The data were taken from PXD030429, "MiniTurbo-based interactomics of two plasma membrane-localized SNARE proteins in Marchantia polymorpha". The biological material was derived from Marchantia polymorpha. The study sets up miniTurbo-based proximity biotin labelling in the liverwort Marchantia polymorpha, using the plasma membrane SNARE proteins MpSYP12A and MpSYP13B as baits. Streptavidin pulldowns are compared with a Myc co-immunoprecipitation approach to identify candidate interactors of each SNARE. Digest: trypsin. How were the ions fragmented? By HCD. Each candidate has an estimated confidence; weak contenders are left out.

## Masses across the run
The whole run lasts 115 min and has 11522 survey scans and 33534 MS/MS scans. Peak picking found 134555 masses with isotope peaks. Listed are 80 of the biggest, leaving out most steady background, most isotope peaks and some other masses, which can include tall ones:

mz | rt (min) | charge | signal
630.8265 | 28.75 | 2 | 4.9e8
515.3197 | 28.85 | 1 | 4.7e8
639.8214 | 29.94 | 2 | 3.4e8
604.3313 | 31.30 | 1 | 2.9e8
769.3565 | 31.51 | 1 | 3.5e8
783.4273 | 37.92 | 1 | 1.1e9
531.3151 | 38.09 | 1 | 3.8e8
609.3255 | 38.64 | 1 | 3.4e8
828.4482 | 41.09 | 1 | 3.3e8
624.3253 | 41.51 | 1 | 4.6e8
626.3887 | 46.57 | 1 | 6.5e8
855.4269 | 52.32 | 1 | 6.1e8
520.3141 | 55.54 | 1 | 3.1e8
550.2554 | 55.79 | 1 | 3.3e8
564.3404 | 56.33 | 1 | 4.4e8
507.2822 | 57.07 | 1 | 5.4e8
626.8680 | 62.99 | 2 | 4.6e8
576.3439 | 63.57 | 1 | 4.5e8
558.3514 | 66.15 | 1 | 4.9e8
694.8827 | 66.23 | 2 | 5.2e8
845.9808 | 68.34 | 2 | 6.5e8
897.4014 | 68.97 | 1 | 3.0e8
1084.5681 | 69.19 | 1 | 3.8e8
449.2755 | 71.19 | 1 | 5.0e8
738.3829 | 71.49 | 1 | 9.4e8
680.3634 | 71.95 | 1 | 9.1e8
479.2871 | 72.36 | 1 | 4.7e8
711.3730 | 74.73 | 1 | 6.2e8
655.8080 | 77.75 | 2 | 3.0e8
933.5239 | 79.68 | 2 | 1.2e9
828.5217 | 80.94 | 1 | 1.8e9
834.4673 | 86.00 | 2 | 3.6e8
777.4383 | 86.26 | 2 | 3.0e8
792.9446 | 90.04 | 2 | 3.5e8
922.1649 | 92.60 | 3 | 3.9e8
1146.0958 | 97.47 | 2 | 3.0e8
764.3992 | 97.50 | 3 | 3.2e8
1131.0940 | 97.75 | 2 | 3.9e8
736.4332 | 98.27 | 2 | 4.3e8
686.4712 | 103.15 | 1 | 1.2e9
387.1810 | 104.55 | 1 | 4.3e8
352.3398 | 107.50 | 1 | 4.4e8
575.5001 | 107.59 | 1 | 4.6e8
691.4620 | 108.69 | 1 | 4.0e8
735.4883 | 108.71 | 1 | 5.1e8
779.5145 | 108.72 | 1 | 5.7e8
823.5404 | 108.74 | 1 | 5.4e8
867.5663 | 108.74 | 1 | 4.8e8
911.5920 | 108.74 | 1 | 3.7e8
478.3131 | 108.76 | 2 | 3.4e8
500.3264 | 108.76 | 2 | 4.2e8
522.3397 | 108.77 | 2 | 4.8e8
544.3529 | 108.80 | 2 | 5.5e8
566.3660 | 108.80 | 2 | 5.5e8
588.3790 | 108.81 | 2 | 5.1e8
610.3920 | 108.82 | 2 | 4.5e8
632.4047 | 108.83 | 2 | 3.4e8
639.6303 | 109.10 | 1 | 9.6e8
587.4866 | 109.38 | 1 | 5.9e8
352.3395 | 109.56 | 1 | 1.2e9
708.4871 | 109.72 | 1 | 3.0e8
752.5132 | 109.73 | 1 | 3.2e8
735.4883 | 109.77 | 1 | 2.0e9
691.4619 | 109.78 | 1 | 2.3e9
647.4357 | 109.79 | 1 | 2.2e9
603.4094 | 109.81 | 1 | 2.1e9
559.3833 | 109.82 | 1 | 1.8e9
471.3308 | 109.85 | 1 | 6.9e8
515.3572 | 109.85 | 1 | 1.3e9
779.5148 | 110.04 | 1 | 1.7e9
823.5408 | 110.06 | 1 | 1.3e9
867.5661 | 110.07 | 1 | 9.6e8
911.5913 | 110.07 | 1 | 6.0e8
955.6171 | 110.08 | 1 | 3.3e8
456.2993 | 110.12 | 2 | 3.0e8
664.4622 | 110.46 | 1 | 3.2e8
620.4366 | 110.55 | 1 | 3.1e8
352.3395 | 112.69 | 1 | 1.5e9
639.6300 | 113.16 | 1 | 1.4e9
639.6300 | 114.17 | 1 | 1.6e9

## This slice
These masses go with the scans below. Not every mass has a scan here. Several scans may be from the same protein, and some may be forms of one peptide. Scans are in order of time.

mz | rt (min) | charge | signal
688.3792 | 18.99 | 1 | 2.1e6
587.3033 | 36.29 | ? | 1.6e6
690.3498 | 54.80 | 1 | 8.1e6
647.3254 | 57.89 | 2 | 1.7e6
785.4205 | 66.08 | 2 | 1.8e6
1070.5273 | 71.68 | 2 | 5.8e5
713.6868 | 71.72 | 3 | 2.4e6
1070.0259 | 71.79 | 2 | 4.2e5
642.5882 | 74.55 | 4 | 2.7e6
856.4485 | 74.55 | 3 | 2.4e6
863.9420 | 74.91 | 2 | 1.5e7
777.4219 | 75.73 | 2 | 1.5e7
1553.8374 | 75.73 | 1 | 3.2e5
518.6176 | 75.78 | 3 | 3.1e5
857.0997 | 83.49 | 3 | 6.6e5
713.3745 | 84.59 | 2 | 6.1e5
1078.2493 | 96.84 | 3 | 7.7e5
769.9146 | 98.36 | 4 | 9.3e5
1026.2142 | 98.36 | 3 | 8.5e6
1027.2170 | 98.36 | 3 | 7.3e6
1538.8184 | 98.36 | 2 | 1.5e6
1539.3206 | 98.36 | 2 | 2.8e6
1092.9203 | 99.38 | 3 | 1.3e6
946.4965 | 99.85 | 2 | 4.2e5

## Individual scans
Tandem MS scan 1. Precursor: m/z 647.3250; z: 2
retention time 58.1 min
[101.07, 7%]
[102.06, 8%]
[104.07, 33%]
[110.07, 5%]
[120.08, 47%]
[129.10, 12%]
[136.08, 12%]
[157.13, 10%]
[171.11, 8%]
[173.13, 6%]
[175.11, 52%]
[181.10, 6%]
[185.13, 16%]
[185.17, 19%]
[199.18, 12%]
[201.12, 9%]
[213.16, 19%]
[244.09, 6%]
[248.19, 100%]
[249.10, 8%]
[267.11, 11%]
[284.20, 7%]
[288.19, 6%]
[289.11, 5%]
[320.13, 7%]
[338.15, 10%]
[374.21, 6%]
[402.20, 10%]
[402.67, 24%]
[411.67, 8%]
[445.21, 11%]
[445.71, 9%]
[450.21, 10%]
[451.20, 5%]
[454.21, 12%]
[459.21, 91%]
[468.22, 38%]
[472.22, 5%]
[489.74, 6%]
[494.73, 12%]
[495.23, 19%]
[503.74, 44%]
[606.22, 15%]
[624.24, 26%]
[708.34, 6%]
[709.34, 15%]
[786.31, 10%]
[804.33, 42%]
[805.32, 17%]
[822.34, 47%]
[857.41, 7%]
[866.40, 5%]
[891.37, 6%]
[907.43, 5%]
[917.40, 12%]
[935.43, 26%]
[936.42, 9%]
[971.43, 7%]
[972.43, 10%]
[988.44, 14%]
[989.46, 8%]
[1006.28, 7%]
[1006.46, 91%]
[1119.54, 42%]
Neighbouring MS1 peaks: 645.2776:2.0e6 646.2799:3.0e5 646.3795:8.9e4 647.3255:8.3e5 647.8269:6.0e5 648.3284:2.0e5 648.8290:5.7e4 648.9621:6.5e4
Fragment ions:
| m/z | ion |
|---|---|
| 102.06 | a1 |
| 110.07 | immonium H |
| 157.13 | internal IA-CO |
| 175.11 | y2 |
| 185.13 | internal IA |
| 185.17 | internal LV-CO |
| 213.16 | internal LV |
| 249.10 | b2-H2O |
| 267.11 | b2 |
| 284.20 | internal ALV |
| 288.19 | y3 |
| 338.15 | b3 |
| 402.67 | b8-H2O(2+) |
| 411.67 | b8(2+) |
| 459.21 | b9-H2O(2+) |
| 468.22 | b9(2+) |
| 494.73 | b10-H2O(2+) |
| 503.74 | b10(2+) |
| 606.22 | b6-H2O |
| 624.24 | b6 |
| 804.33 | b8-H2O |
| 805.32 | b8-NH3 |
| 822.34 | b8 |
| 907.43 | a9 |
| 917.40 | b9-H2O |
| 935.43 | b9 |
| 1006.46 | b10 |
| 1119.54 | b11 |
Candidates:
1. EHAGNDPTIALVG (99%)
From: BAT2 N-terminal domain-containing protein (AXG93_4291s1000, A0A176VQG3)

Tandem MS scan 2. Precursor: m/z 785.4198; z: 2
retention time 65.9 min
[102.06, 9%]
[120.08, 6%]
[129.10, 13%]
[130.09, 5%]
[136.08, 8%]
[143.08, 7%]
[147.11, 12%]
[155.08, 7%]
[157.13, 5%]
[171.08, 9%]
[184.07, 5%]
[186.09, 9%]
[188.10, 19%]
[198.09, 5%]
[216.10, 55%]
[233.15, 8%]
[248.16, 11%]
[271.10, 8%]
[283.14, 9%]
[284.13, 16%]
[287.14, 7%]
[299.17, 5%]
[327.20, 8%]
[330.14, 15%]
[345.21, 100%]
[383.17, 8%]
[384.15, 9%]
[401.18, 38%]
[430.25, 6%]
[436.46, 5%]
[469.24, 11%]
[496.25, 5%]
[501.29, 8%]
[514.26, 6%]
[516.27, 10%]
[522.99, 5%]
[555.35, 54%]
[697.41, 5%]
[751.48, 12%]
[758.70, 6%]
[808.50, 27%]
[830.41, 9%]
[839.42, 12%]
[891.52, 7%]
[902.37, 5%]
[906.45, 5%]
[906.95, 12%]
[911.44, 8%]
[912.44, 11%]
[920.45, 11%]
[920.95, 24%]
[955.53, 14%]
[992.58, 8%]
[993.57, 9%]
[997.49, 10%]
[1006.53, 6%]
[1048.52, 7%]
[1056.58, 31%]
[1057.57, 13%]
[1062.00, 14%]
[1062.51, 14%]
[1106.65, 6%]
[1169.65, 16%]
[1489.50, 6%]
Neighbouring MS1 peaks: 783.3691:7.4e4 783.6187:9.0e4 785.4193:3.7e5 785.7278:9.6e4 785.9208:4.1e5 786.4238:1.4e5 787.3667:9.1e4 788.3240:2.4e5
Fragment ions:
| m/z | ion |
|---|---|
| 129.10 | y1-H2O |
| 130.09 | y1-NH3 |
| 147.11 | y1 |
| 155.08 | internal GP |
| 186.09 | internal NA |
| 188.10 | a2 |
| 198.09 | b2-H2O |
| 216.10 | b2 |
| 248.16 | y2 |
| 287.14 | internal TNA |
| 299.17 | internal NAL |
| 327.20 | y3-H2O |
| 330.14 | b3 |
| 345.21 | y3 |
| 383.17 | b4-H2O |
| 384.15 | b4-NH3 |
| 401.18 | b4 |
| 496.25 | b5-H2O |
| 514.26 | b5 |
| 555.35 | y5 |
| 751.48 | y7 |
| 808.50 | y8 |
| 955.53 | y9 |
| 992.58 | y10-CH4SO |
| 993.57 | y10-CH4SO+i |
| 997.49 | b10-H2O |
| 1056.58 | y10 |
| 1169.65 | y11 |
Candidates:
1. NTNALTM[Oxidation]GPVPLPTK (99%)
From: Small ribosomal subunit protein uS10c (AXG93_2550s1090, A0A176VN72)

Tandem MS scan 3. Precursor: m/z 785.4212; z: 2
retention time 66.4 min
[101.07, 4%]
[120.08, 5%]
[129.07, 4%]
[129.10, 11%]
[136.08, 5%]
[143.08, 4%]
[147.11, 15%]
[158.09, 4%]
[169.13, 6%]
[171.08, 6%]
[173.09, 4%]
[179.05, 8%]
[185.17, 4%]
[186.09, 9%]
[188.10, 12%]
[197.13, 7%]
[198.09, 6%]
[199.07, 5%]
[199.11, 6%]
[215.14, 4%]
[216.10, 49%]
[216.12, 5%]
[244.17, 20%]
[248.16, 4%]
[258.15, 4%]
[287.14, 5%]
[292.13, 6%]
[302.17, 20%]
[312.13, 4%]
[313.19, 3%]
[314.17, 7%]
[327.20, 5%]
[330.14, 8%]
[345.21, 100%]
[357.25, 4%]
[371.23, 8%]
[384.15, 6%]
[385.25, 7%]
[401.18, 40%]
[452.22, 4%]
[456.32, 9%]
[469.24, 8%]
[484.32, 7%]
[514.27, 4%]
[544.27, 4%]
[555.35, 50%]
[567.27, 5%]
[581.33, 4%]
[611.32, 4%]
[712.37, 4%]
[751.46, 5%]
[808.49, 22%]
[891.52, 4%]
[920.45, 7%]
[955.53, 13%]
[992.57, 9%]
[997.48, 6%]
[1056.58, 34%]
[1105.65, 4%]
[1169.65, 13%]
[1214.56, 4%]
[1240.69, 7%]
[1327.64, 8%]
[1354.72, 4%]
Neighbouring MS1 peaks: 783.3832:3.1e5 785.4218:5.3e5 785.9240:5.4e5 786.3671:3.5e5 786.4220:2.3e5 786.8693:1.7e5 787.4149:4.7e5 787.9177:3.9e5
Same precursor as scan 2. Shared peaks include that scan's y2, y3, y5, y7, y8, y9, y10 and y11.
Fragment ions:
| m/z | ion |
|---|---|
| 129.10 | y1-H2O |
| 147.11 | y1 |
| 158.09 | internal NA-CO |
| 169.13 | internal PV-CO |
| 186.09 | internal NA |
| 188.10 | a2 |
| 197.13 | internal PV |
| 198.09 | b2-H2O |
| 199.07 | b2-NH3 |
| 199.11 | internal PT |
| 215.14 | internal LT |
| 216.10 | b2 |
| 248.16 | y2 |
| 287.14 | internal TNA |
| 312.13 | b3-H2O |
| 327.20 | y3-H2O |
| 330.14 | b3 |
| 345.21 | y3 |
| 384.15 | b4-NH3 |
| 401.18 | b4 |
| 514.27 | b5 |
| 555.35 | y5 |
| 751.46 | y7 |
| 808.49 | y8 |
| 955.53 | y9 |
| 992.57 | y10-CH4SO |
| 997.48 | b10-H2O |
| 1056.58 | y10 |
| 1169.65 | y11 |
| 1240.69 | y12 |
| 1354.72 | y13 |
Candidates:
1. NTNALTM[Oxidation]GPVPLPTK (99%)
From: Small ribosomal subunit protein uS10c (AXG93_2550s1090, A0A176VN72)

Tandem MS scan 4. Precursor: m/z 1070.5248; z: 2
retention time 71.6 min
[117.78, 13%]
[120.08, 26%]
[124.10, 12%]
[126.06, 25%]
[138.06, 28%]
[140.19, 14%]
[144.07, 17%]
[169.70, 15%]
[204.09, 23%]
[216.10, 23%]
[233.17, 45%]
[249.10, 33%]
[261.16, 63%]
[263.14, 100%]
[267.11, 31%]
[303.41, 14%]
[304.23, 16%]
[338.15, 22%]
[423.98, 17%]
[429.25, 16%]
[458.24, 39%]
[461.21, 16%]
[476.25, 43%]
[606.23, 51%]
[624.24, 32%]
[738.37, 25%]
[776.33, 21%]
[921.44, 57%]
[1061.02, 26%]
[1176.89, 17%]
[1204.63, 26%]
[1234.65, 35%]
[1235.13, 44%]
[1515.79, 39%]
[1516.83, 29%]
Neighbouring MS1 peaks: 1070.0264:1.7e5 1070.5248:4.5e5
Fragment ions:
| m/z | ion |
|---|---|
| 216.10 | internal GGT |
| 249.10 | b2-H2O |
| 267.11 | b2 |
| 338.15 | b3 |
| 606.23 | b6-H2O |
| 624.24 | b6 |
| 921.44 | y10 |
| 1061.02 | precursor-H2O(2+) |
| 1204.63 | y13 |
Candidates:
1. EHAGNDPTIALVGGTGASGWTK with an M+1 precursor (60%)
From: BAT2 N-terminal domain-containing protein (AXG93_4291s1000, A0A176VQG3), if the peptide is right

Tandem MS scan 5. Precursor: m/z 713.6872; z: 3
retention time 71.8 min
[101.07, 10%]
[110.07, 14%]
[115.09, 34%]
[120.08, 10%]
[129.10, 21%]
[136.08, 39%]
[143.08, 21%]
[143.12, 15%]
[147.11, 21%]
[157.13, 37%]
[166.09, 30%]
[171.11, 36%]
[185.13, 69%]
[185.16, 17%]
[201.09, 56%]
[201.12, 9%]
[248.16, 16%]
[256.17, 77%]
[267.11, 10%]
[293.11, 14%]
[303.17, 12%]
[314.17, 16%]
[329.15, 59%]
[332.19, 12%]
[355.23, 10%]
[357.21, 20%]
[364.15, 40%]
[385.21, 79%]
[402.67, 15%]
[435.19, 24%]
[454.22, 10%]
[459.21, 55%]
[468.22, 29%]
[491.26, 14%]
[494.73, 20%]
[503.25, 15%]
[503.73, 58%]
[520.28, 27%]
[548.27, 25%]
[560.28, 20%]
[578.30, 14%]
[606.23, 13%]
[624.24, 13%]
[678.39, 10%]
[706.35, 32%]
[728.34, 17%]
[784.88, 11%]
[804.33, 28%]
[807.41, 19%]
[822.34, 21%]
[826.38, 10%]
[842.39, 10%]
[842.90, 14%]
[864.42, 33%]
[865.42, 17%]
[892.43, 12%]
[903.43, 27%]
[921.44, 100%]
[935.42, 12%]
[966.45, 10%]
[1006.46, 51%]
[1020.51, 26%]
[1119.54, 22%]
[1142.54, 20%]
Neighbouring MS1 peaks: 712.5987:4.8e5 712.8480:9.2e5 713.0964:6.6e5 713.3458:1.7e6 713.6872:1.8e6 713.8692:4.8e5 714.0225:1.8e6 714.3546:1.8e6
Relative to scan 1, this peptide measures about 845.40 Da heavier. The peaks in common include scan 1's b2, b6, b8, b9, b9(2+), b10, b10(2+) and b11. Shifted by that mass: that scan's y2 to 1020.51 (y11 here).
Fragment ions:
| m/z | ion |
|---|---|
| 110.07 | immonium H |
| 129.10 | y1-H2O |
| 147.11 | y1 |
| 157.13 | internal IA-CO |
| 185.13 | internal IA |
| 248.16 | y2 |
| 267.11 | b2 |
| 402.67 | b8-H2O(2+) |
| 459.21 | b9-H2O(2+) |
| 468.22 | b9(2+) |
| 491.26 | y4 |
| 494.73 | b10-H2O(2+) |
| 503.73 | b10(2+) |
| 560.28 | b11(2+) |
| 578.30 | y5 |
| 606.23 | b6-H2O |
| 624.24 | b6 |
| 706.35 | y7 |
| 804.33 | b8-H2O |
| 822.34 | b8 |
| 864.42 | y9 |
| 903.43 | y10-H2O |
| 921.44 | y10 |
| 935.42 | b9 |
| 1006.46 | b10 |
| 1020.51 | y11 |
| 1119.54 | b11 |
Candidates:
1. EHAGNDPTIALVGGTGASGWTK (99%)
From: BAT2 N-terminal domain-containing protein (AXG93_4291s1000, A0A176VQG3)

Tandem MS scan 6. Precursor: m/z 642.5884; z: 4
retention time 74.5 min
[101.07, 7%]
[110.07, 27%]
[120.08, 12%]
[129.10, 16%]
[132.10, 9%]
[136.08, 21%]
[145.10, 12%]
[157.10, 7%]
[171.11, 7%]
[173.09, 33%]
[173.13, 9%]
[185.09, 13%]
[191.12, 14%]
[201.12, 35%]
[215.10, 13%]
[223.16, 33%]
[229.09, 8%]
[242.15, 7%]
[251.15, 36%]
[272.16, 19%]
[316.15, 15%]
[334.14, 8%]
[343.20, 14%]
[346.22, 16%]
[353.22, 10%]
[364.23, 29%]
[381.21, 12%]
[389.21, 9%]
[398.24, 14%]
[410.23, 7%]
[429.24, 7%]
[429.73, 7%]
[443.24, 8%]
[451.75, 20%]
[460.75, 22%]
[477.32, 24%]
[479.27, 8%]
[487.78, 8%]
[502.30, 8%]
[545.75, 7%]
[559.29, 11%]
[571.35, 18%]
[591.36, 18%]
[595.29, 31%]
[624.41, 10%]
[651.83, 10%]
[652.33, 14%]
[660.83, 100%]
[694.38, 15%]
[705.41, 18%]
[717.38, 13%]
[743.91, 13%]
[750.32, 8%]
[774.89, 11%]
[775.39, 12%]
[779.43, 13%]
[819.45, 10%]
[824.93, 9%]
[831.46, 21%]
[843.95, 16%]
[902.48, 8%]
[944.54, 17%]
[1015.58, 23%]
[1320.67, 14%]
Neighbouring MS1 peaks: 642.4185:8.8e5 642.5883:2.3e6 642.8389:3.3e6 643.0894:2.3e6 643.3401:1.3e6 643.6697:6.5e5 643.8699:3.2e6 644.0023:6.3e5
Fragment ions:
| m/z | ion |
|---|---|
| 110.07 | immonium H |
| 132.10 | y1 |
| 136.08 | immonium Y |
| 157.10 | internal PS-CO |
| 173.13 | internal TV-CO |
| 185.09 | internal PS |
| 201.12 | internal TV |
| 215.10 | internal VD |
| 223.16 | a2 |
| 229.09 | internal NN |
| 251.15 | b2 |
| 316.15 | internal TVD |
| 343.20 | internal KDV |
| 346.22 | b3-H2O |
| 364.23 | b3 |
| 410.23 | b7(2+) |
| 429.24 | internal TVDI |
| 451.75 | b8-H2O(2+) |
| 460.75 | b8(2+) |
| 477.32 | b4 |
| 559.29 | b10-NH3(2+) |
| 571.35 | y5 |
| 591.36 | b5 |
| 651.83 | y11-H2O(2+) |
| 652.33 | y11-NH3(2+) |
| 660.83 | y11(2+) |
| 705.41 | b6 |
| 717.38 | y12(2+) |
| 774.89 | y13(2+) |
| 775.39 | y13(2+)+i |
| 819.45 | b7 |
| 902.48 | b8-H2O |
| 1320.67 | y11 |
Candidates:
1. HILINNNTVDIPSYNC[Carbamidomethyl]KPKDVI (99%)
From: Small ribosomal subunit protein uS4c (rps4, P06358)

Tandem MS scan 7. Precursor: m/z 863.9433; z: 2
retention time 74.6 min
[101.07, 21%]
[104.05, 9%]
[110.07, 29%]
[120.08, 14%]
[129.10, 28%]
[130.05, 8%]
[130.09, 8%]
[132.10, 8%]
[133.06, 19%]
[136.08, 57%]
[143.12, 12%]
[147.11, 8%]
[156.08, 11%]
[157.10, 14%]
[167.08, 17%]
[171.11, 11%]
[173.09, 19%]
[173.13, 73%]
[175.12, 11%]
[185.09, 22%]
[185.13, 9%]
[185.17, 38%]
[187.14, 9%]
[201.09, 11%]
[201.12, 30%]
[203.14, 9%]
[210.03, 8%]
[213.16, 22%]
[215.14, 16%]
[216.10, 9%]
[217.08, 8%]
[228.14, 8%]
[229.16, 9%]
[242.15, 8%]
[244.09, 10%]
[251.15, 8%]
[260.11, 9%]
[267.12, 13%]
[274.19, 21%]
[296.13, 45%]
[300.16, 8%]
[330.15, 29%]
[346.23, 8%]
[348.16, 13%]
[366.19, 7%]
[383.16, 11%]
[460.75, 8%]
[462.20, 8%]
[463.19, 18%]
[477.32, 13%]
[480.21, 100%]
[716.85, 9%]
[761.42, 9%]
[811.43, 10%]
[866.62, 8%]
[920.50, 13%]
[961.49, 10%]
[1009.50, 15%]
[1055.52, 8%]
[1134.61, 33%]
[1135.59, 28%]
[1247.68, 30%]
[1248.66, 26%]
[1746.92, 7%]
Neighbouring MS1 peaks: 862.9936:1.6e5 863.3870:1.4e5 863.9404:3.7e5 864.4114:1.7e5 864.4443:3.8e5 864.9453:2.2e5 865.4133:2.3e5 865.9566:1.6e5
Against scan 6, this peptide measures about 840.45 Da lighter. Shared peaks include scan 6's b2, b4 and b8(2+). Moved by the same mass: scan 6's y11 to 480.21 (y4 here).
Fragment ions:
| m/z | ion |
|---|---|
| 110.07 | immonium H |
| 133.06 | y1 |
| 136.08 | immonium Y |
| 251.15 | b2 |
| 296.13 | y2 |
| 330.15 | internal PSY-H2O |
| 346.23 | b3-H2O |
| 348.16 | internal PSY |
| 383.16 | y3 |
| 460.75 | b8(2+) |
| 462.20 | y4-H2O |
| 463.19 | y4-NH3 |
| 477.32 | b4 |
| 480.21 | y4 |
| 920.50 | b8 |
| 1134.61 | b10 |
| 1247.68 | b11 |
Candidates:
1. HILINNNTVDIPSYN (99%)
From: Small ribosomal subunit protein uS4c (rps4, P06358)

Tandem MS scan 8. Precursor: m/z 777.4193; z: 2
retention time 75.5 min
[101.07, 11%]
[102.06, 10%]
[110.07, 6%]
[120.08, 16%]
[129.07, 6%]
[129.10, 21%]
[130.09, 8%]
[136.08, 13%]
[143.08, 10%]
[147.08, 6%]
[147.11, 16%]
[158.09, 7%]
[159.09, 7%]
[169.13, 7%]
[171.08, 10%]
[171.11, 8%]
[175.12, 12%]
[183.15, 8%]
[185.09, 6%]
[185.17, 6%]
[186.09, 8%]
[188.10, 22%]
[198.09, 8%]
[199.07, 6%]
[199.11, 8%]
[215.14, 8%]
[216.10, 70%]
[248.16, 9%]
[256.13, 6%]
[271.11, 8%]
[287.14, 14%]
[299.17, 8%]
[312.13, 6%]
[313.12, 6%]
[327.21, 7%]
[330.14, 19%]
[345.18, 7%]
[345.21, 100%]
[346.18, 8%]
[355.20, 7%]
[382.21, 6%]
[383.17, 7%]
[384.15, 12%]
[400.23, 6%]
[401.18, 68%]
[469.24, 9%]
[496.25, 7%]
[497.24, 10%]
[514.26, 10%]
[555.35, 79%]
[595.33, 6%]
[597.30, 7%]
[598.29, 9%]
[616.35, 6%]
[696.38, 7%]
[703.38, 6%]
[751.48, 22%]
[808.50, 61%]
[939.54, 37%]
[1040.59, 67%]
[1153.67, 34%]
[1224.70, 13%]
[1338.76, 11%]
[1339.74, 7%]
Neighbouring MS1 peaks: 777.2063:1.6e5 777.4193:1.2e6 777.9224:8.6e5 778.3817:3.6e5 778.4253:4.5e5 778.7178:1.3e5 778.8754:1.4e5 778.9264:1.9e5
Against scan 2, this peptide measures about 16.00 Da lighter. The peaks in common include that scan's b4, b5, y1, y2, y3, y5, y7 and y8. Moved by the same mass: scan 2's y9 to 939.54, y10 to 1040.59, y11 to 1153.67.
Fragment ions:
| m/z | ion |
|---|---|
| 129.10 | y1-H2O |
| 130.09 | y1-NH3 |
| 147.11 | y1 |
| 158.09 | internal NA-CO |
| 171.11 | internal PT-CO |
| 186.09 | internal NA |
| 188.10 | a2 |
| 198.09 | b2-H2O |
| 199.07 | b2-NH3 |
| 199.11 | internal PT |
| 215.14 | internal LT |
| 216.10 | b2 |
| 248.16 | y2 |
| 287.14 | internal TNA |
| 299.17 | internal NAL |
| 312.13 | b3-H2O |
| 313.12 | b3-NH3 |
| 327.21 | y3-H2O |
| 330.14 | b3 |
| 345.21 | y3 |
| 346.18 | internal LTM |
| 383.17 | b4-H2O |
| 384.15 | b4-NH3 |
| 401.18 | b4 |
| 496.25 | b5-H2O |
| 497.24 | b5-NH3 |
| 514.26 | b5 |
| 555.35 | y5 |
| 597.30 | b6-H2O |
| 598.29 | b6-NH3 |
| 751.48 | y7 |
| 808.50 | y8 |
| 939.54 | y9 |
| 1040.59 | y10 |
| 1153.67 | y11 |
| 1224.70 | y12 |
Candidates:
1. NTNALTMGPVPLPTK (99%)
From: Small ribosomal subunit protein uS10c (AXG93_2550s1090, A0A176VN72)

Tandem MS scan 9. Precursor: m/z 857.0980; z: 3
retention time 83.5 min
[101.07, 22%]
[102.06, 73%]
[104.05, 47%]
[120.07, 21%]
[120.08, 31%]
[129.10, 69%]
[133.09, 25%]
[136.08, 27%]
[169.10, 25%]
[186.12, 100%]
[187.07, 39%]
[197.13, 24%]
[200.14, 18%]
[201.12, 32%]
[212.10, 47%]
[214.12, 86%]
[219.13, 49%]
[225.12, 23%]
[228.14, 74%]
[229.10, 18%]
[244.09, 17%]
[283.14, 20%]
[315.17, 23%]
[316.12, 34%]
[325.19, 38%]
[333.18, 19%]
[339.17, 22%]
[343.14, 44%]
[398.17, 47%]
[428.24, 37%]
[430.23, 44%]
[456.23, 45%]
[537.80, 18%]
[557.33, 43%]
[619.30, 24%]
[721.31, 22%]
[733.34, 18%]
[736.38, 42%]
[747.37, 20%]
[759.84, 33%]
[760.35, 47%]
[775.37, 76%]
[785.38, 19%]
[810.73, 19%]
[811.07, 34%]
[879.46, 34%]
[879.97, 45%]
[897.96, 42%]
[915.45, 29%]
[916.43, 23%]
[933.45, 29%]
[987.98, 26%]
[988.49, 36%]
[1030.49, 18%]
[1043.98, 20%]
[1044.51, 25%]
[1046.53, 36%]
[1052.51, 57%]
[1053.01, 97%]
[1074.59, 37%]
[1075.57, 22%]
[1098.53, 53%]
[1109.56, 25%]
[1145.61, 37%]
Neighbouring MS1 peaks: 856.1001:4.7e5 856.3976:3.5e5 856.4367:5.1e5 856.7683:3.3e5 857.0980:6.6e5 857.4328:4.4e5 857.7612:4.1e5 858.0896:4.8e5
Fragment ions:
| m/z | ion |
|---|---|
| 101.07 | immonium Q |
| 102.06 | immonium E |
| 120.08 | immonium F |
| 129.10 | y1-H2O |
| 136.08 | immonium Y |
| 537.80 | y10(2+) |
| 557.33 | y5 |
| 736.38 | y14(2+) |
| 775.37 | b7 |
| 897.96 | y17(2+) |
| 1074.59 | y10 |
| 1098.53 | b10 |
Candidates:
1. DGFRDLAPPEPGQDPASYVPDVVK (60%)
From: Eukaryotic translation initiation factor 3 subunit L (AXG93_246s1010, A0A176WAH9), if the peptide is right

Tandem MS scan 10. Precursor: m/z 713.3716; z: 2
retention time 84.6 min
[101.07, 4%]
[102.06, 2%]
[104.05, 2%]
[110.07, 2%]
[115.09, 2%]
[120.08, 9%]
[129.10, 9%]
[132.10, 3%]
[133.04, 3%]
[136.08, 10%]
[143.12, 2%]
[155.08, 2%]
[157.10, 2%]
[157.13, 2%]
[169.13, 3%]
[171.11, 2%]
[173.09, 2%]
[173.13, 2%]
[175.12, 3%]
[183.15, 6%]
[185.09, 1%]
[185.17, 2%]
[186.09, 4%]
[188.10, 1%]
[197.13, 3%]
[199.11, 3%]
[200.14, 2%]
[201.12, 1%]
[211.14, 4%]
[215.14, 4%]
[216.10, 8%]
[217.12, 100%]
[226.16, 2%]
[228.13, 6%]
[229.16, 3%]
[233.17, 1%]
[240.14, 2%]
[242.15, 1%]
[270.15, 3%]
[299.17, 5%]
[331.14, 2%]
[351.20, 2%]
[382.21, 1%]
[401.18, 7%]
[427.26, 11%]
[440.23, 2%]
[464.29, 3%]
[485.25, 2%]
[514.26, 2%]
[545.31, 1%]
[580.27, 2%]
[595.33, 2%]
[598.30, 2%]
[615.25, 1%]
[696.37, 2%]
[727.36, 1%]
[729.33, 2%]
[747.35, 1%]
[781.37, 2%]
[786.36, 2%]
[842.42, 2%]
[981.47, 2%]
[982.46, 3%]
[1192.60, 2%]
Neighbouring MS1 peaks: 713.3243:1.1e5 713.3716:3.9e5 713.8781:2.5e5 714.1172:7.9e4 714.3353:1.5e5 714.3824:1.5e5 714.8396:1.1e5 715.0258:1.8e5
Relative to scan 8, the neutral mass is about 128.10 Da lighter. Recurring here: that scan's b2, b4 and b5. Shifted by that mass: that scan's y3 to 217.12 (y2 here), y5 to 427.26 (y4 here).
Fragment ions:
| m/z | ion |
|---|---|
| 102.06 | y1-H2O |
| 104.05 | immonium M |
| 155.08 | internal GP |
| 169.13 | internal PV-CO |
| 183.15 | internal PL-CO |
| 186.09 | internal NA |
| 188.10 | a2 |
| 197.13 | internal PV |
| 199.11 | y2-H2O |
| 211.14 | internal PL |
| 215.14 | internal LT |
| 216.10 | b2 |
| 217.12 | y2 |
| 299.17 | internal NAL |
| 351.20 | internal GPVP |
| 401.18 | b4 |
| 427.26 | y4 |
| 514.26 | b5 |
| 729.33 | b7-NH3 |
| 786.36 | b8-NH3 |
| 981.47 | b10-H2O |
| 982.46 | b10-NH3 |
| 1192.60 | b12-NH3 |
Candidates:
1. NTNALTMGPVPLPT (65%)
From: Small ribosomal subunit protein uS10c (AXG93_2550s1090, A0A176VN72), if the peptide is right

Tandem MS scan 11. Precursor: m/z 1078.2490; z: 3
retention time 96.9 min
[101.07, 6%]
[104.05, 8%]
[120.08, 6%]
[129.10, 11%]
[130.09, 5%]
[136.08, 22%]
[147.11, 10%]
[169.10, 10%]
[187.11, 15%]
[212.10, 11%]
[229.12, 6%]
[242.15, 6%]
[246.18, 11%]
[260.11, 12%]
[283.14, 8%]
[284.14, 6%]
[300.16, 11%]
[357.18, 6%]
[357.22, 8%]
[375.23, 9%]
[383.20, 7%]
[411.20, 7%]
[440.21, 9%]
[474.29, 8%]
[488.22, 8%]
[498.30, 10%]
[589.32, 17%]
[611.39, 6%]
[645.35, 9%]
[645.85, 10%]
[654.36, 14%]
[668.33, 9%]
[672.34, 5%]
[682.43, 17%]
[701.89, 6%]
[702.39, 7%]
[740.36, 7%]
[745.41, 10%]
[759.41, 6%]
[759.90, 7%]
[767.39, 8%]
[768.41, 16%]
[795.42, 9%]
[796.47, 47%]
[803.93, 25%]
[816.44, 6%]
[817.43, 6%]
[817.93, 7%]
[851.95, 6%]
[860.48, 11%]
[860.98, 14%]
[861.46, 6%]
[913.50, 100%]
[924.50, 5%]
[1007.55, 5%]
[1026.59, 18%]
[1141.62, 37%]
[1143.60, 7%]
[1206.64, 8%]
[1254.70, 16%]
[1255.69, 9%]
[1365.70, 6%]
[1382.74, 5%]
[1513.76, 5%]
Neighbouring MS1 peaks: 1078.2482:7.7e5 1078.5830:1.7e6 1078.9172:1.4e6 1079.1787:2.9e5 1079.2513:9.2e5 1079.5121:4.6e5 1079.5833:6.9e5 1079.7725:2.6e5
Fragment ions:
| m/z | ion |
|---|---|
| 101.07 | immonium Q |
| 104.05 | immonium M |
| 129.10 | y1-H2O |
| 130.09 | y1-NH3 |
| 147.11 | y1 |
| 169.10 | internal PA |
| 212.10 | internal NP |
| 229.12 | internal ID |
| 242.15 | internal QL |
| 246.18 | y2 |
| 260.11 | internal MQ |
| 283.14 | internal ANP |
| 300.16 | internal DLA |
| 357.18 | internal QLD |
| 357.22 | y3-H2O |
| 375.23 | y3 |
| 411.20 | internal PNAQ |
| 440.21 | internal PAGVD |
| 474.29 | y4 |
| 488.22 | internal MQLD |
| 498.30 | b4 |
| 589.32 | y5 |
| 611.39 | b5 |
| 645.35 | b12-H2O(2+) |
| 645.85 | b12-NH3(2+) |
| 654.36 | b12(2+) |
| 682.43 | b6 |
| 701.89 | b13-H2O(2+) |
| 702.39 | b13-NH3(2+) |
| 745.41 | y7 |
| 759.41 | b14-H2O(2+) |
| 759.90 | b14-NH3(2+) |
| 768.41 | b14(2+) |
| 795.42 | b15-NH3(2+) |
| 796.47 | b7 |
| 803.93 | b15(2+) |
| 851.95 | b16-NH3(2+) |
| 860.48 | b16(2+) |
| 860.98 | b16(2+)+i |
| 913.50 | y9 |
| 1007.55 | b9 |
| 1026.59 | y10 |
| 1141.62 | y11 |
| 1254.70 | y12 |
| 1382.74 | y13 |
Candidates:
1. RLIDLANPNAQTIDALMQLDLPAGVDVEVK (99%)
From: Small ribosomal subunit protein uS10c (AXG93_2550s1090, A0A176VN72)

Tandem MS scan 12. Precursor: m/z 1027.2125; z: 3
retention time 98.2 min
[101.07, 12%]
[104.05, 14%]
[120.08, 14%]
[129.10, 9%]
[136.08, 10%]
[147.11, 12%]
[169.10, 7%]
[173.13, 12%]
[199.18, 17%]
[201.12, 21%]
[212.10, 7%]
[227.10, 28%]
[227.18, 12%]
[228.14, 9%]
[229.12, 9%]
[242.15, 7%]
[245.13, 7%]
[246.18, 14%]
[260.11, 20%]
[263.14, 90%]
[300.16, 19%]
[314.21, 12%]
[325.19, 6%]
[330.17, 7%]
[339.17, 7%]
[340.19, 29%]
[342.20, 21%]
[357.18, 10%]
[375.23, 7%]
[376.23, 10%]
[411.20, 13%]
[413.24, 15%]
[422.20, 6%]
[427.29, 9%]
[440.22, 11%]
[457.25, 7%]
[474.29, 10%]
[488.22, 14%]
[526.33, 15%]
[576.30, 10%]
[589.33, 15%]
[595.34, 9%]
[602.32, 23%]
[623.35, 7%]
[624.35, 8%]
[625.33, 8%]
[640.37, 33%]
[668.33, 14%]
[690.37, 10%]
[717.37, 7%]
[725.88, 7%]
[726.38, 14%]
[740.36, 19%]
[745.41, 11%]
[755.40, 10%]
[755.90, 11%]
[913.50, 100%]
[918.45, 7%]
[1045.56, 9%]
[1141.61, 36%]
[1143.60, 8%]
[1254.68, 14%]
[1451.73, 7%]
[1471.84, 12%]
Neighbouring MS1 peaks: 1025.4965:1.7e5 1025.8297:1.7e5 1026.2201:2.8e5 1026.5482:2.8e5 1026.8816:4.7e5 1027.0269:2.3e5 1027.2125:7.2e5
Fragment ions:
| m/z | ion |
|---|---|
| 101.07 | immonium Q |
| 104.05 | immonium M |
| 129.10 | y1-H2O |
| 147.11 | y1 |
| 199.18 | a2 |
| 227.18 | b2 |
| 228.14 | internal AGV |
| 246.18 | y2 |
| 300.16 | internal DLA |
| 314.21 | a3 |
| 325.19 | internal PAGV |
| 330.17 | internal TID |
| 342.20 | b3 |
| 357.18 | internal QLD |
| 375.23 | y3 |
| 413.24 | internal IDLA |
| 440.22 | internal PAGVD |
| 457.25 | y9(2+) |
| 474.29 | y4 |
| 488.22 | internal MQLD |
| 526.33 | b5 |
| 589.33 | y5 |
| 623.35 | b6-NH3 |
| 624.35 | b6-NH3+i |
| 640.37 | b6 |
| 745.41 | y7 |
| 913.50 | y9 |
| 1141.61 | y11 |
| 1254.68 | y12 |
| 1451.73 | b14 |
Candidates:
1. LIDLANPN[Deamidated]AQTIDALMQLDLPAGVDVEVK with an M+2 precursor (35%)
2. LIDLANPNAQTIDALMQLDLPAGVDVEVK with an M+3 precursor (30%)
3. LIDLANPNAQ[Deamidated]TIDALMQLDLPAGVDVEVK with an M+2 precursor (10%)
4. LIDLANPNAQTIDALMQ[Deamidated]LDLPAGVDVEVK with an M+2 precursor (10%)
From: Small ribosomal subunit protein uS10c (AXG93_2550s1090, A0A176VN72)

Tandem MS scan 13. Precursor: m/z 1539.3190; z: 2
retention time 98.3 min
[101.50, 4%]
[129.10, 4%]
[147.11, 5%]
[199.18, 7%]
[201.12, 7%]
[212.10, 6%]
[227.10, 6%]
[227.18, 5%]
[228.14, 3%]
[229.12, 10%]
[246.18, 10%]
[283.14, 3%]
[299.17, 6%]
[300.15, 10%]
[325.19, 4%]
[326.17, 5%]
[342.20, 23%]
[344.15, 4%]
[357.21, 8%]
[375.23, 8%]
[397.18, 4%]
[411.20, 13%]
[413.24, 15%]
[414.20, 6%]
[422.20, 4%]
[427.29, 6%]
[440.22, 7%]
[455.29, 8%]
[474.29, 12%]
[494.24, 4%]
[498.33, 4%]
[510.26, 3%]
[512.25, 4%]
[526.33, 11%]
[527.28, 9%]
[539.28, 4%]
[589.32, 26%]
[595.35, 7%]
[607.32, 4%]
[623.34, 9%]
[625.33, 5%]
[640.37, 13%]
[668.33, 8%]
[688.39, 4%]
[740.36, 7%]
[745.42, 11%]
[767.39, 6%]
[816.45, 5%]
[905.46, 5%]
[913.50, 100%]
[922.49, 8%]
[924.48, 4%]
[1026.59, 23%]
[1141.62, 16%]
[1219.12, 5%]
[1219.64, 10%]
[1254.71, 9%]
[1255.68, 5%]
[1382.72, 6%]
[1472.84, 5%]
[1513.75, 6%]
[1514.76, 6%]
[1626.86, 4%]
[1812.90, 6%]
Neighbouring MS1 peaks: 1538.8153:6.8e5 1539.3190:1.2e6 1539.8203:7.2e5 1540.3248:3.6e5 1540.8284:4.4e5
Fragment ions:
| m/z | ion |
|---|---|
| 129.10 | y1-H2O |
| 147.11 | y1 |
| 199.18 | a2 |
| 201.12 | internal ID-CO |
| 212.10 | internal NP |
| 227.18 | b2 |
| 228.14 | internal AGV |
| 229.12 | internal ID |
| 246.18 | y2 |
| 283.14 | internal ANP |
| 299.17 | internal LAN |
| 300.15 | internal DLA |
| 325.19 | internal PAGV |
| 326.17 | internal DLP |
| 342.20 | b3 |
| 344.15 | internal DVE |
| 357.21 | y3-H2O |
| 375.23 | y3 |
| 397.18 | internal ANPN |
| 411.20 | internal PNAQ |
| 413.24 | internal IDLA |
| 414.20 | internal DLAN |
| 427.29 | a4 |
| 440.22 | internal PAGVD |
| 455.29 | b4 |
| 474.29 | y4 |
| 498.33 | a5 |
| 512.25 | internal PNAQT |
| 526.33 | b5 |
| 539.28 | internal PAGVDV |
| 589.32 | y5 |
| 623.34 | b6-NH3 |
| 625.33 | internal PNAQTI |
| 640.37 | b6 |
| 688.39 | y6 |
| 745.42 | y7 |
| 816.45 | y8 |
| 905.46 | b9-NH3 |
| 913.50 | y9 |
| 922.49 | b9 |
| 1026.59 | y10 |
| 1141.62 | y11 |
| 1254.71 | y12 |
| 1626.86 | y15 |
Candidates:
1. LIDLANPNAQTIDALMQLDLPAGVDVEVK with an M+1 precursor (95%)
From: Small ribosomal subunit protein uS10c (AXG93_2550s1090, A0A176VN72)

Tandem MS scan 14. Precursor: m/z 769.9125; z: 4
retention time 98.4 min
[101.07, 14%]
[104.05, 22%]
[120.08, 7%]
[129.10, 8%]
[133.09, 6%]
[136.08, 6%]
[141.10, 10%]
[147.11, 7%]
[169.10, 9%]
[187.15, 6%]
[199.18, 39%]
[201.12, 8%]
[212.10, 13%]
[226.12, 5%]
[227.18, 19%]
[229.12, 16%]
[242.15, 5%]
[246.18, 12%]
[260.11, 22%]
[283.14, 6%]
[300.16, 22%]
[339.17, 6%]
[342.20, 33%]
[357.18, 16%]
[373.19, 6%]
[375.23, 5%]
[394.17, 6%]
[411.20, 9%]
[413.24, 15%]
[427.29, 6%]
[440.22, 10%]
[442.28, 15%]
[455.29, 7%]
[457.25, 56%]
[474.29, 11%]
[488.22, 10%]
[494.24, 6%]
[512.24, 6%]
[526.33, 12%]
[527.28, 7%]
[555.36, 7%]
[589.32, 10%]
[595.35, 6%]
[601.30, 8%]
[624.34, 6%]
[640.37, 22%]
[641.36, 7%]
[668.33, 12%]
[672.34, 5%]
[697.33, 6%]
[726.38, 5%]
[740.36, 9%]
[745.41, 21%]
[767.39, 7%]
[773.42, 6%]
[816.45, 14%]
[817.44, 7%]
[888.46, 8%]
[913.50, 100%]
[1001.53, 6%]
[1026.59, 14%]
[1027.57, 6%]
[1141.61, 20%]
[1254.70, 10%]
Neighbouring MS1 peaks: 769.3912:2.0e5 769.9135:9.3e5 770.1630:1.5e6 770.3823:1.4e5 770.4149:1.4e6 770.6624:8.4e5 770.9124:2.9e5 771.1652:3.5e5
Compared with scan 11, the neutral mass is about 156.10 Da lighter. Shared peaks include that scan's y3, y4, y5, y7, y9, y10, y11 and y12. Moved by the same mass: scan 11's b4 to 342.20 (b3 here), b5 to 455.29 (b4 here), b6 to 526.33 (b5 here), b7 to 640.37 (b6 here).
Fragment ions:
| m/z | ion |
|---|---|
| 101.07 | immonium Q |
| 104.05 | immonium M |
| 129.10 | y1-H2O |
| 141.10 | internal PA-CO |
| 147.11 | y1 |
| 169.10 | internal PA |
| 199.18 | a2 |
| 201.12 | internal ID-CO |
| 212.10 | internal NP |
| 226.12 | internal PAG |
| 227.18 | b2 |
| 229.12 | internal ID |
| 242.15 | internal QL |
| 246.18 | y2 |
| 260.11 | internal MQ |
| 283.14 | internal ANP |
| 300.16 | internal DLA |
| 342.20 | b3 |
| 357.18 | internal QLD |
| 373.19 | internal LMQ |
| 375.23 | y3 |
| 411.20 | internal PNAQ |
| 413.24 | internal IDLA |
| 427.29 | a4 |
| 440.22 | internal PAGVD |
| 455.29 | b4 |
| 457.25 | y9(2+) |
| 474.29 | y4 |
| 488.22 | internal MQLD |
| 512.24 | internal PNAQT |
| 526.33 | b5 |
| 589.32 | y5 |
| 640.37 | b6 |
| 745.41 | y7 |
| 816.45 | y8 |
| 913.50 | y9 |
| 1026.59 | y10 |
| 1141.61 | y11 |
| 1254.70 | y12 |
Candidates:
1. LIDLANPNAQTIDALMQLDLPAGVDVEVK (99%)
From: Small ribosomal subunit protein uS10c (AXG93_2550s1090, A0A176VN72)

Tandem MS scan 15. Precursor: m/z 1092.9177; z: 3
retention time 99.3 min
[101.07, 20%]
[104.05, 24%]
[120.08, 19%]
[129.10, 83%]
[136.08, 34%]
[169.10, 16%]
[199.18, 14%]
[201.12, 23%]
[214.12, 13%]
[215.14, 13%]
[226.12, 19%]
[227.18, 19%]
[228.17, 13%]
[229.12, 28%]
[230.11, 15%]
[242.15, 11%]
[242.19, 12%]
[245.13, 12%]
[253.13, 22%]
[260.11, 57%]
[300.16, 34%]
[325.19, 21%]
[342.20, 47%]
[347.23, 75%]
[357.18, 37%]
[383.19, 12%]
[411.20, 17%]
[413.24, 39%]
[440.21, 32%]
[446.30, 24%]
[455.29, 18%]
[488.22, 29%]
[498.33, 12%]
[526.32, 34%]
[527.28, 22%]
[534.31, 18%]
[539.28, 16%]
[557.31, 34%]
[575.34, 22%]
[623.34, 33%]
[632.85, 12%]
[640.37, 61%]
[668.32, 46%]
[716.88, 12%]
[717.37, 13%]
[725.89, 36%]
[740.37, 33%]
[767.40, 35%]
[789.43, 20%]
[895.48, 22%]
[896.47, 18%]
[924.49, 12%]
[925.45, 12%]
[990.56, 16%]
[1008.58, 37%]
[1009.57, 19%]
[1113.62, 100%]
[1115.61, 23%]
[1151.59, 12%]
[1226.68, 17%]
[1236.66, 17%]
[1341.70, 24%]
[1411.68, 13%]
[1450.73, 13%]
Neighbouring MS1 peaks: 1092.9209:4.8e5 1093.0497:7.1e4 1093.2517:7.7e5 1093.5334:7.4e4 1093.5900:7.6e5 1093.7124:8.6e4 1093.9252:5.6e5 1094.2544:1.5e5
Against scan 14, the neutral mass is about 200.11 Da heavier. Recurring here: scan 14's b2, b3, b4, b5 and b6. Shifted by that mass: scan 14's y1 to 347.23 (y3 here), y2 to 446.30 (y4 here), y3 to 575.34 (y5 here), y5 to 789.43 (y7 here), y9 to 1113.62 (y11 here).
Fragment ions:
| m/z | ion |
|---|---|
| 101.07 | immonium Q |
| 104.05 | immonium M |
| 199.18 | a2 |
| 201.12 | y2-H2O |
| 215.14 | y4-NH3(2+) |
| 226.12 | internal PAG |
| 227.18 | b2 |
| 300.16 | internal DLA |
| 325.19 | internal PAGV |
| 342.20 | b3 |
| 347.23 | y3 |
| 357.18 | internal QLD |
| 411.20 | internal PNAQ |
| 413.24 | internal IDLA |
| 440.21 | internal PAGVD |
| 446.30 | y4 |
| 455.29 | b4 |
| 488.22 | internal MQLD |
| 498.33 | a5 |
| 526.32 | b5 |
| 539.28 | internal PAGVDV |
| 557.31 | y11(2+) |
| 575.34 | y5 |
| 623.34 | b6-NH3 |
| 640.37 | b6 |
| 789.43 | y7 |
| 1113.62 | y11 |
| 1151.59 | b11 |
| 1226.68 | y12 |
| 1341.70 | y13 |
| 1450.73 | b14 |
Candidates:
1. LIDLANPNAQTIDALMQLDLPAGVDVEVKLS (90%)
From: Small ribosomal subunit protein uS10c (AXG93_2550s1090, A0A176VN72)

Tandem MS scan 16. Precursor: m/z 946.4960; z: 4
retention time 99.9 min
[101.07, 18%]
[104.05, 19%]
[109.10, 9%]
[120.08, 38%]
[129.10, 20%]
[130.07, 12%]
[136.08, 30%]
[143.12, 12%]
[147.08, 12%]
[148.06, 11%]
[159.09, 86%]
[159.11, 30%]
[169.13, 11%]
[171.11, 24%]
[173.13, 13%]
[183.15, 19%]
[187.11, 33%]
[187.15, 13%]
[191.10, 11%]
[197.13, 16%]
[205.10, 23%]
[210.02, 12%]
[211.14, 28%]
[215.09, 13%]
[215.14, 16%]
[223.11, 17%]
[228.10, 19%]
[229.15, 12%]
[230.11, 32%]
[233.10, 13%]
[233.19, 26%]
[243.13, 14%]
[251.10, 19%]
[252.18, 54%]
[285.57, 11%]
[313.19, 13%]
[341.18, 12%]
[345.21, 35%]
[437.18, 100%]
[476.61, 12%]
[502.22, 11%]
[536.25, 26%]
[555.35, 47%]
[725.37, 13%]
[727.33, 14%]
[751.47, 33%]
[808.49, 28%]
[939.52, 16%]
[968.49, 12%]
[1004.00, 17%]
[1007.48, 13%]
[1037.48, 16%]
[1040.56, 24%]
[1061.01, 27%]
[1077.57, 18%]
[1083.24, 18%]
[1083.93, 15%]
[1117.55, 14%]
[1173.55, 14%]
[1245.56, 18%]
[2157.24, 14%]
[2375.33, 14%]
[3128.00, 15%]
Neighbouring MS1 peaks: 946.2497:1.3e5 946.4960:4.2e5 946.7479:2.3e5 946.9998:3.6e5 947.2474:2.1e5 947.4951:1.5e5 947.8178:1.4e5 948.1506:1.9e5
Fragment ions:
| m/z | ion |
|---|---|
| 101.07 | immonium Q |
| 104.05 | immonium M |
| 129.10 | y1-H2O |
| 136.08 | immonium Y |
| 159.09 | immonium W |
| 223.11 | a2 |
| 233.10 | b2-H2O |
| 251.10 | b2 |
| 345.21 | y3 |
| 437.18 | b3 |
| 536.25 | b4 |
| 555.35 | y5 |
| 751.47 | y7 |
| 808.49 | y8 |
| 939.52 | y9 |
| 1040.56 | y10 |
Candidates:
1. SYWVPLIEQAC[Carbamidomethyl]QQILEAAKNTNALTMGPVPLPTK with an M+1 precursor (30%)
2. SYWVPLIEQAC[Carbamidomethyl]QQILEAAKNTN[Deamidated]ALTMGPVPLPTK (15%)
3. SYWVPLIEQAC[Carbamidomethyl]QQILEAAKN[Deamidated]TNALTMGPVPLPTK (15%)
4. SYWVPLIEQ[Deamidated]AC[Carbamidomethyl]QQILEAAKNTNALTMGPVPLPTK (15%)
From: Small ribosomal subunit protein uS10c (AXG93_2550s1090, A0A176VN72), if the peptide is right

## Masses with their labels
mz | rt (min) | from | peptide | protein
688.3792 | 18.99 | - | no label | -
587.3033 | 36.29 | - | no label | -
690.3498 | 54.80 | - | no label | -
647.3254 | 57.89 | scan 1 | EHAGNDPTIALVG | BAT2 N-terminal domain-containing protein (A0A176VQG3)
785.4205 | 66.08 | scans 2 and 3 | NTNALTM[Oxidation]GPVPLPTK | Small ribosomal subunit protein uS10c (A0A176VN72)
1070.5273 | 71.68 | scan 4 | EHAGNDPTIALVGGTGASGWTK with an M+1 precursor (uncertain) | BAT2 N-terminal domain-containing protein (A0A176VQG3), if the peptide is right
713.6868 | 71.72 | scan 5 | EHAGNDPTIALVGGTGASGWTK | BAT2 N-terminal domain-containing protein (A0A176VQG3)
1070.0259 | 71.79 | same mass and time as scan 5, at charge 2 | EHAGNDPTIALVGGTGASGWTK | BAT2 N-terminal domain-containing protein (A0A176VQG3)
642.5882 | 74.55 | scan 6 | HILINNNTVDIPSYNC[Carbamidomethyl]KPKDVI | rps4
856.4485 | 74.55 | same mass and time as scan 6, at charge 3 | HILINNNTVDIPSYNC[Carbamidomethyl]KPKDVI | rps4
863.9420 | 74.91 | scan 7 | HILINNNTVDIPSYN | rps4
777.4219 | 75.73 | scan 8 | NTNALTMGPVPLPTK | Small ribosomal subunit protein uS10c (A0A176VN72)
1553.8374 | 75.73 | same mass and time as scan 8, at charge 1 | NTNALTMGPVPLPTK | Small ribosomal subunit protein uS10c (A0A176VN72)
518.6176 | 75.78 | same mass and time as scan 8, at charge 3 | NTNALTMGPVPLPTK | Small ribosomal subunit protein uS10c (A0A176VN72)
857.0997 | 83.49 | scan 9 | DGFRDLAPPEPGQDPASYVPDVVK (uncertain) | Eukaryotic translation initiation factor 3 subunit L (A0A176WAH9), if the peptide is right
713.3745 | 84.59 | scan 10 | NTNALTMGPVPLPT (uncertain) | Small ribosomal subunit protein uS10c (A0A176VN72), if the peptide is right
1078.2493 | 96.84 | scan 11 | RLIDLANPNAQTIDALMQLDLPAGVDVEVK | Small ribosomal subunit protein uS10c (A0A176VN72)
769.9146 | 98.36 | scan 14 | LIDLANPNAQTIDALMQLDLPAGVDVEVK | Small ribosomal subunit protein uS10c (A0A176VN72)
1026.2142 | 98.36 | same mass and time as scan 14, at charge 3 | LIDLANPNAQTIDALMQLDLPAGVDVEVK | Small ribosomal subunit protein uS10c (A0A176VN72)
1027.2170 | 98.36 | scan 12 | LIDLANPN[Deamidated]AQTIDALMQLDLPAGVDVEVK with an M+2 precursor (uncertain) | Small ribosomal subunit protein uS10c (A0A176VN72)
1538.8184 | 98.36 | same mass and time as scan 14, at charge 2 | LIDLANPNAQTIDALMQLDLPAGVDVEVK | Small ribosomal subunit protein uS10c (A0A176VN72)
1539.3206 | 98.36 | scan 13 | LIDLANPNAQTIDALMQLDLPAGVDVEVK with an M+1 precursor | Small ribosomal subunit protein uS10c (A0A176VN72)
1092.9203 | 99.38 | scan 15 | LIDLANPNAQTIDALMQLDLPAGVDVEVKLS | Small ribosomal subunit protein uS10c (A0A176VN72)
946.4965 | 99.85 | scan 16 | SYWVPLIEQAC[Carbamidomethyl]QQILEAAKNTNALTMGPVPLPTK with an M+1 precursor (only a guess) | Small ribosomal subunit protein uS10c (A0A176VN72), if the peptide is right

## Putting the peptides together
- Scans 1 and 5: 2 peptides of BAT2 N-terminal domain-containing protein (AXG93_4291s1000, A0A176VQG3). These scans cover residues 140-161 of its 2921 residues. Scan 4 may belong here too.
- Scans 2, 3, 8, 11, 12, 13, 14 and 15: 4 peptides of Small ribosomal subunit protein uS10c (AXG93_2550s1090, A0A176VN72). These scans cover residues 114-128 and 155-186 of its 186 residues. Scans 10 and 16 may belong here too.
- Scans 6 and 7: 2 peptides of Small ribosomal subunit protein uS4c (rps4, P06358). These scans cover residues 116-137 of its 202 residues.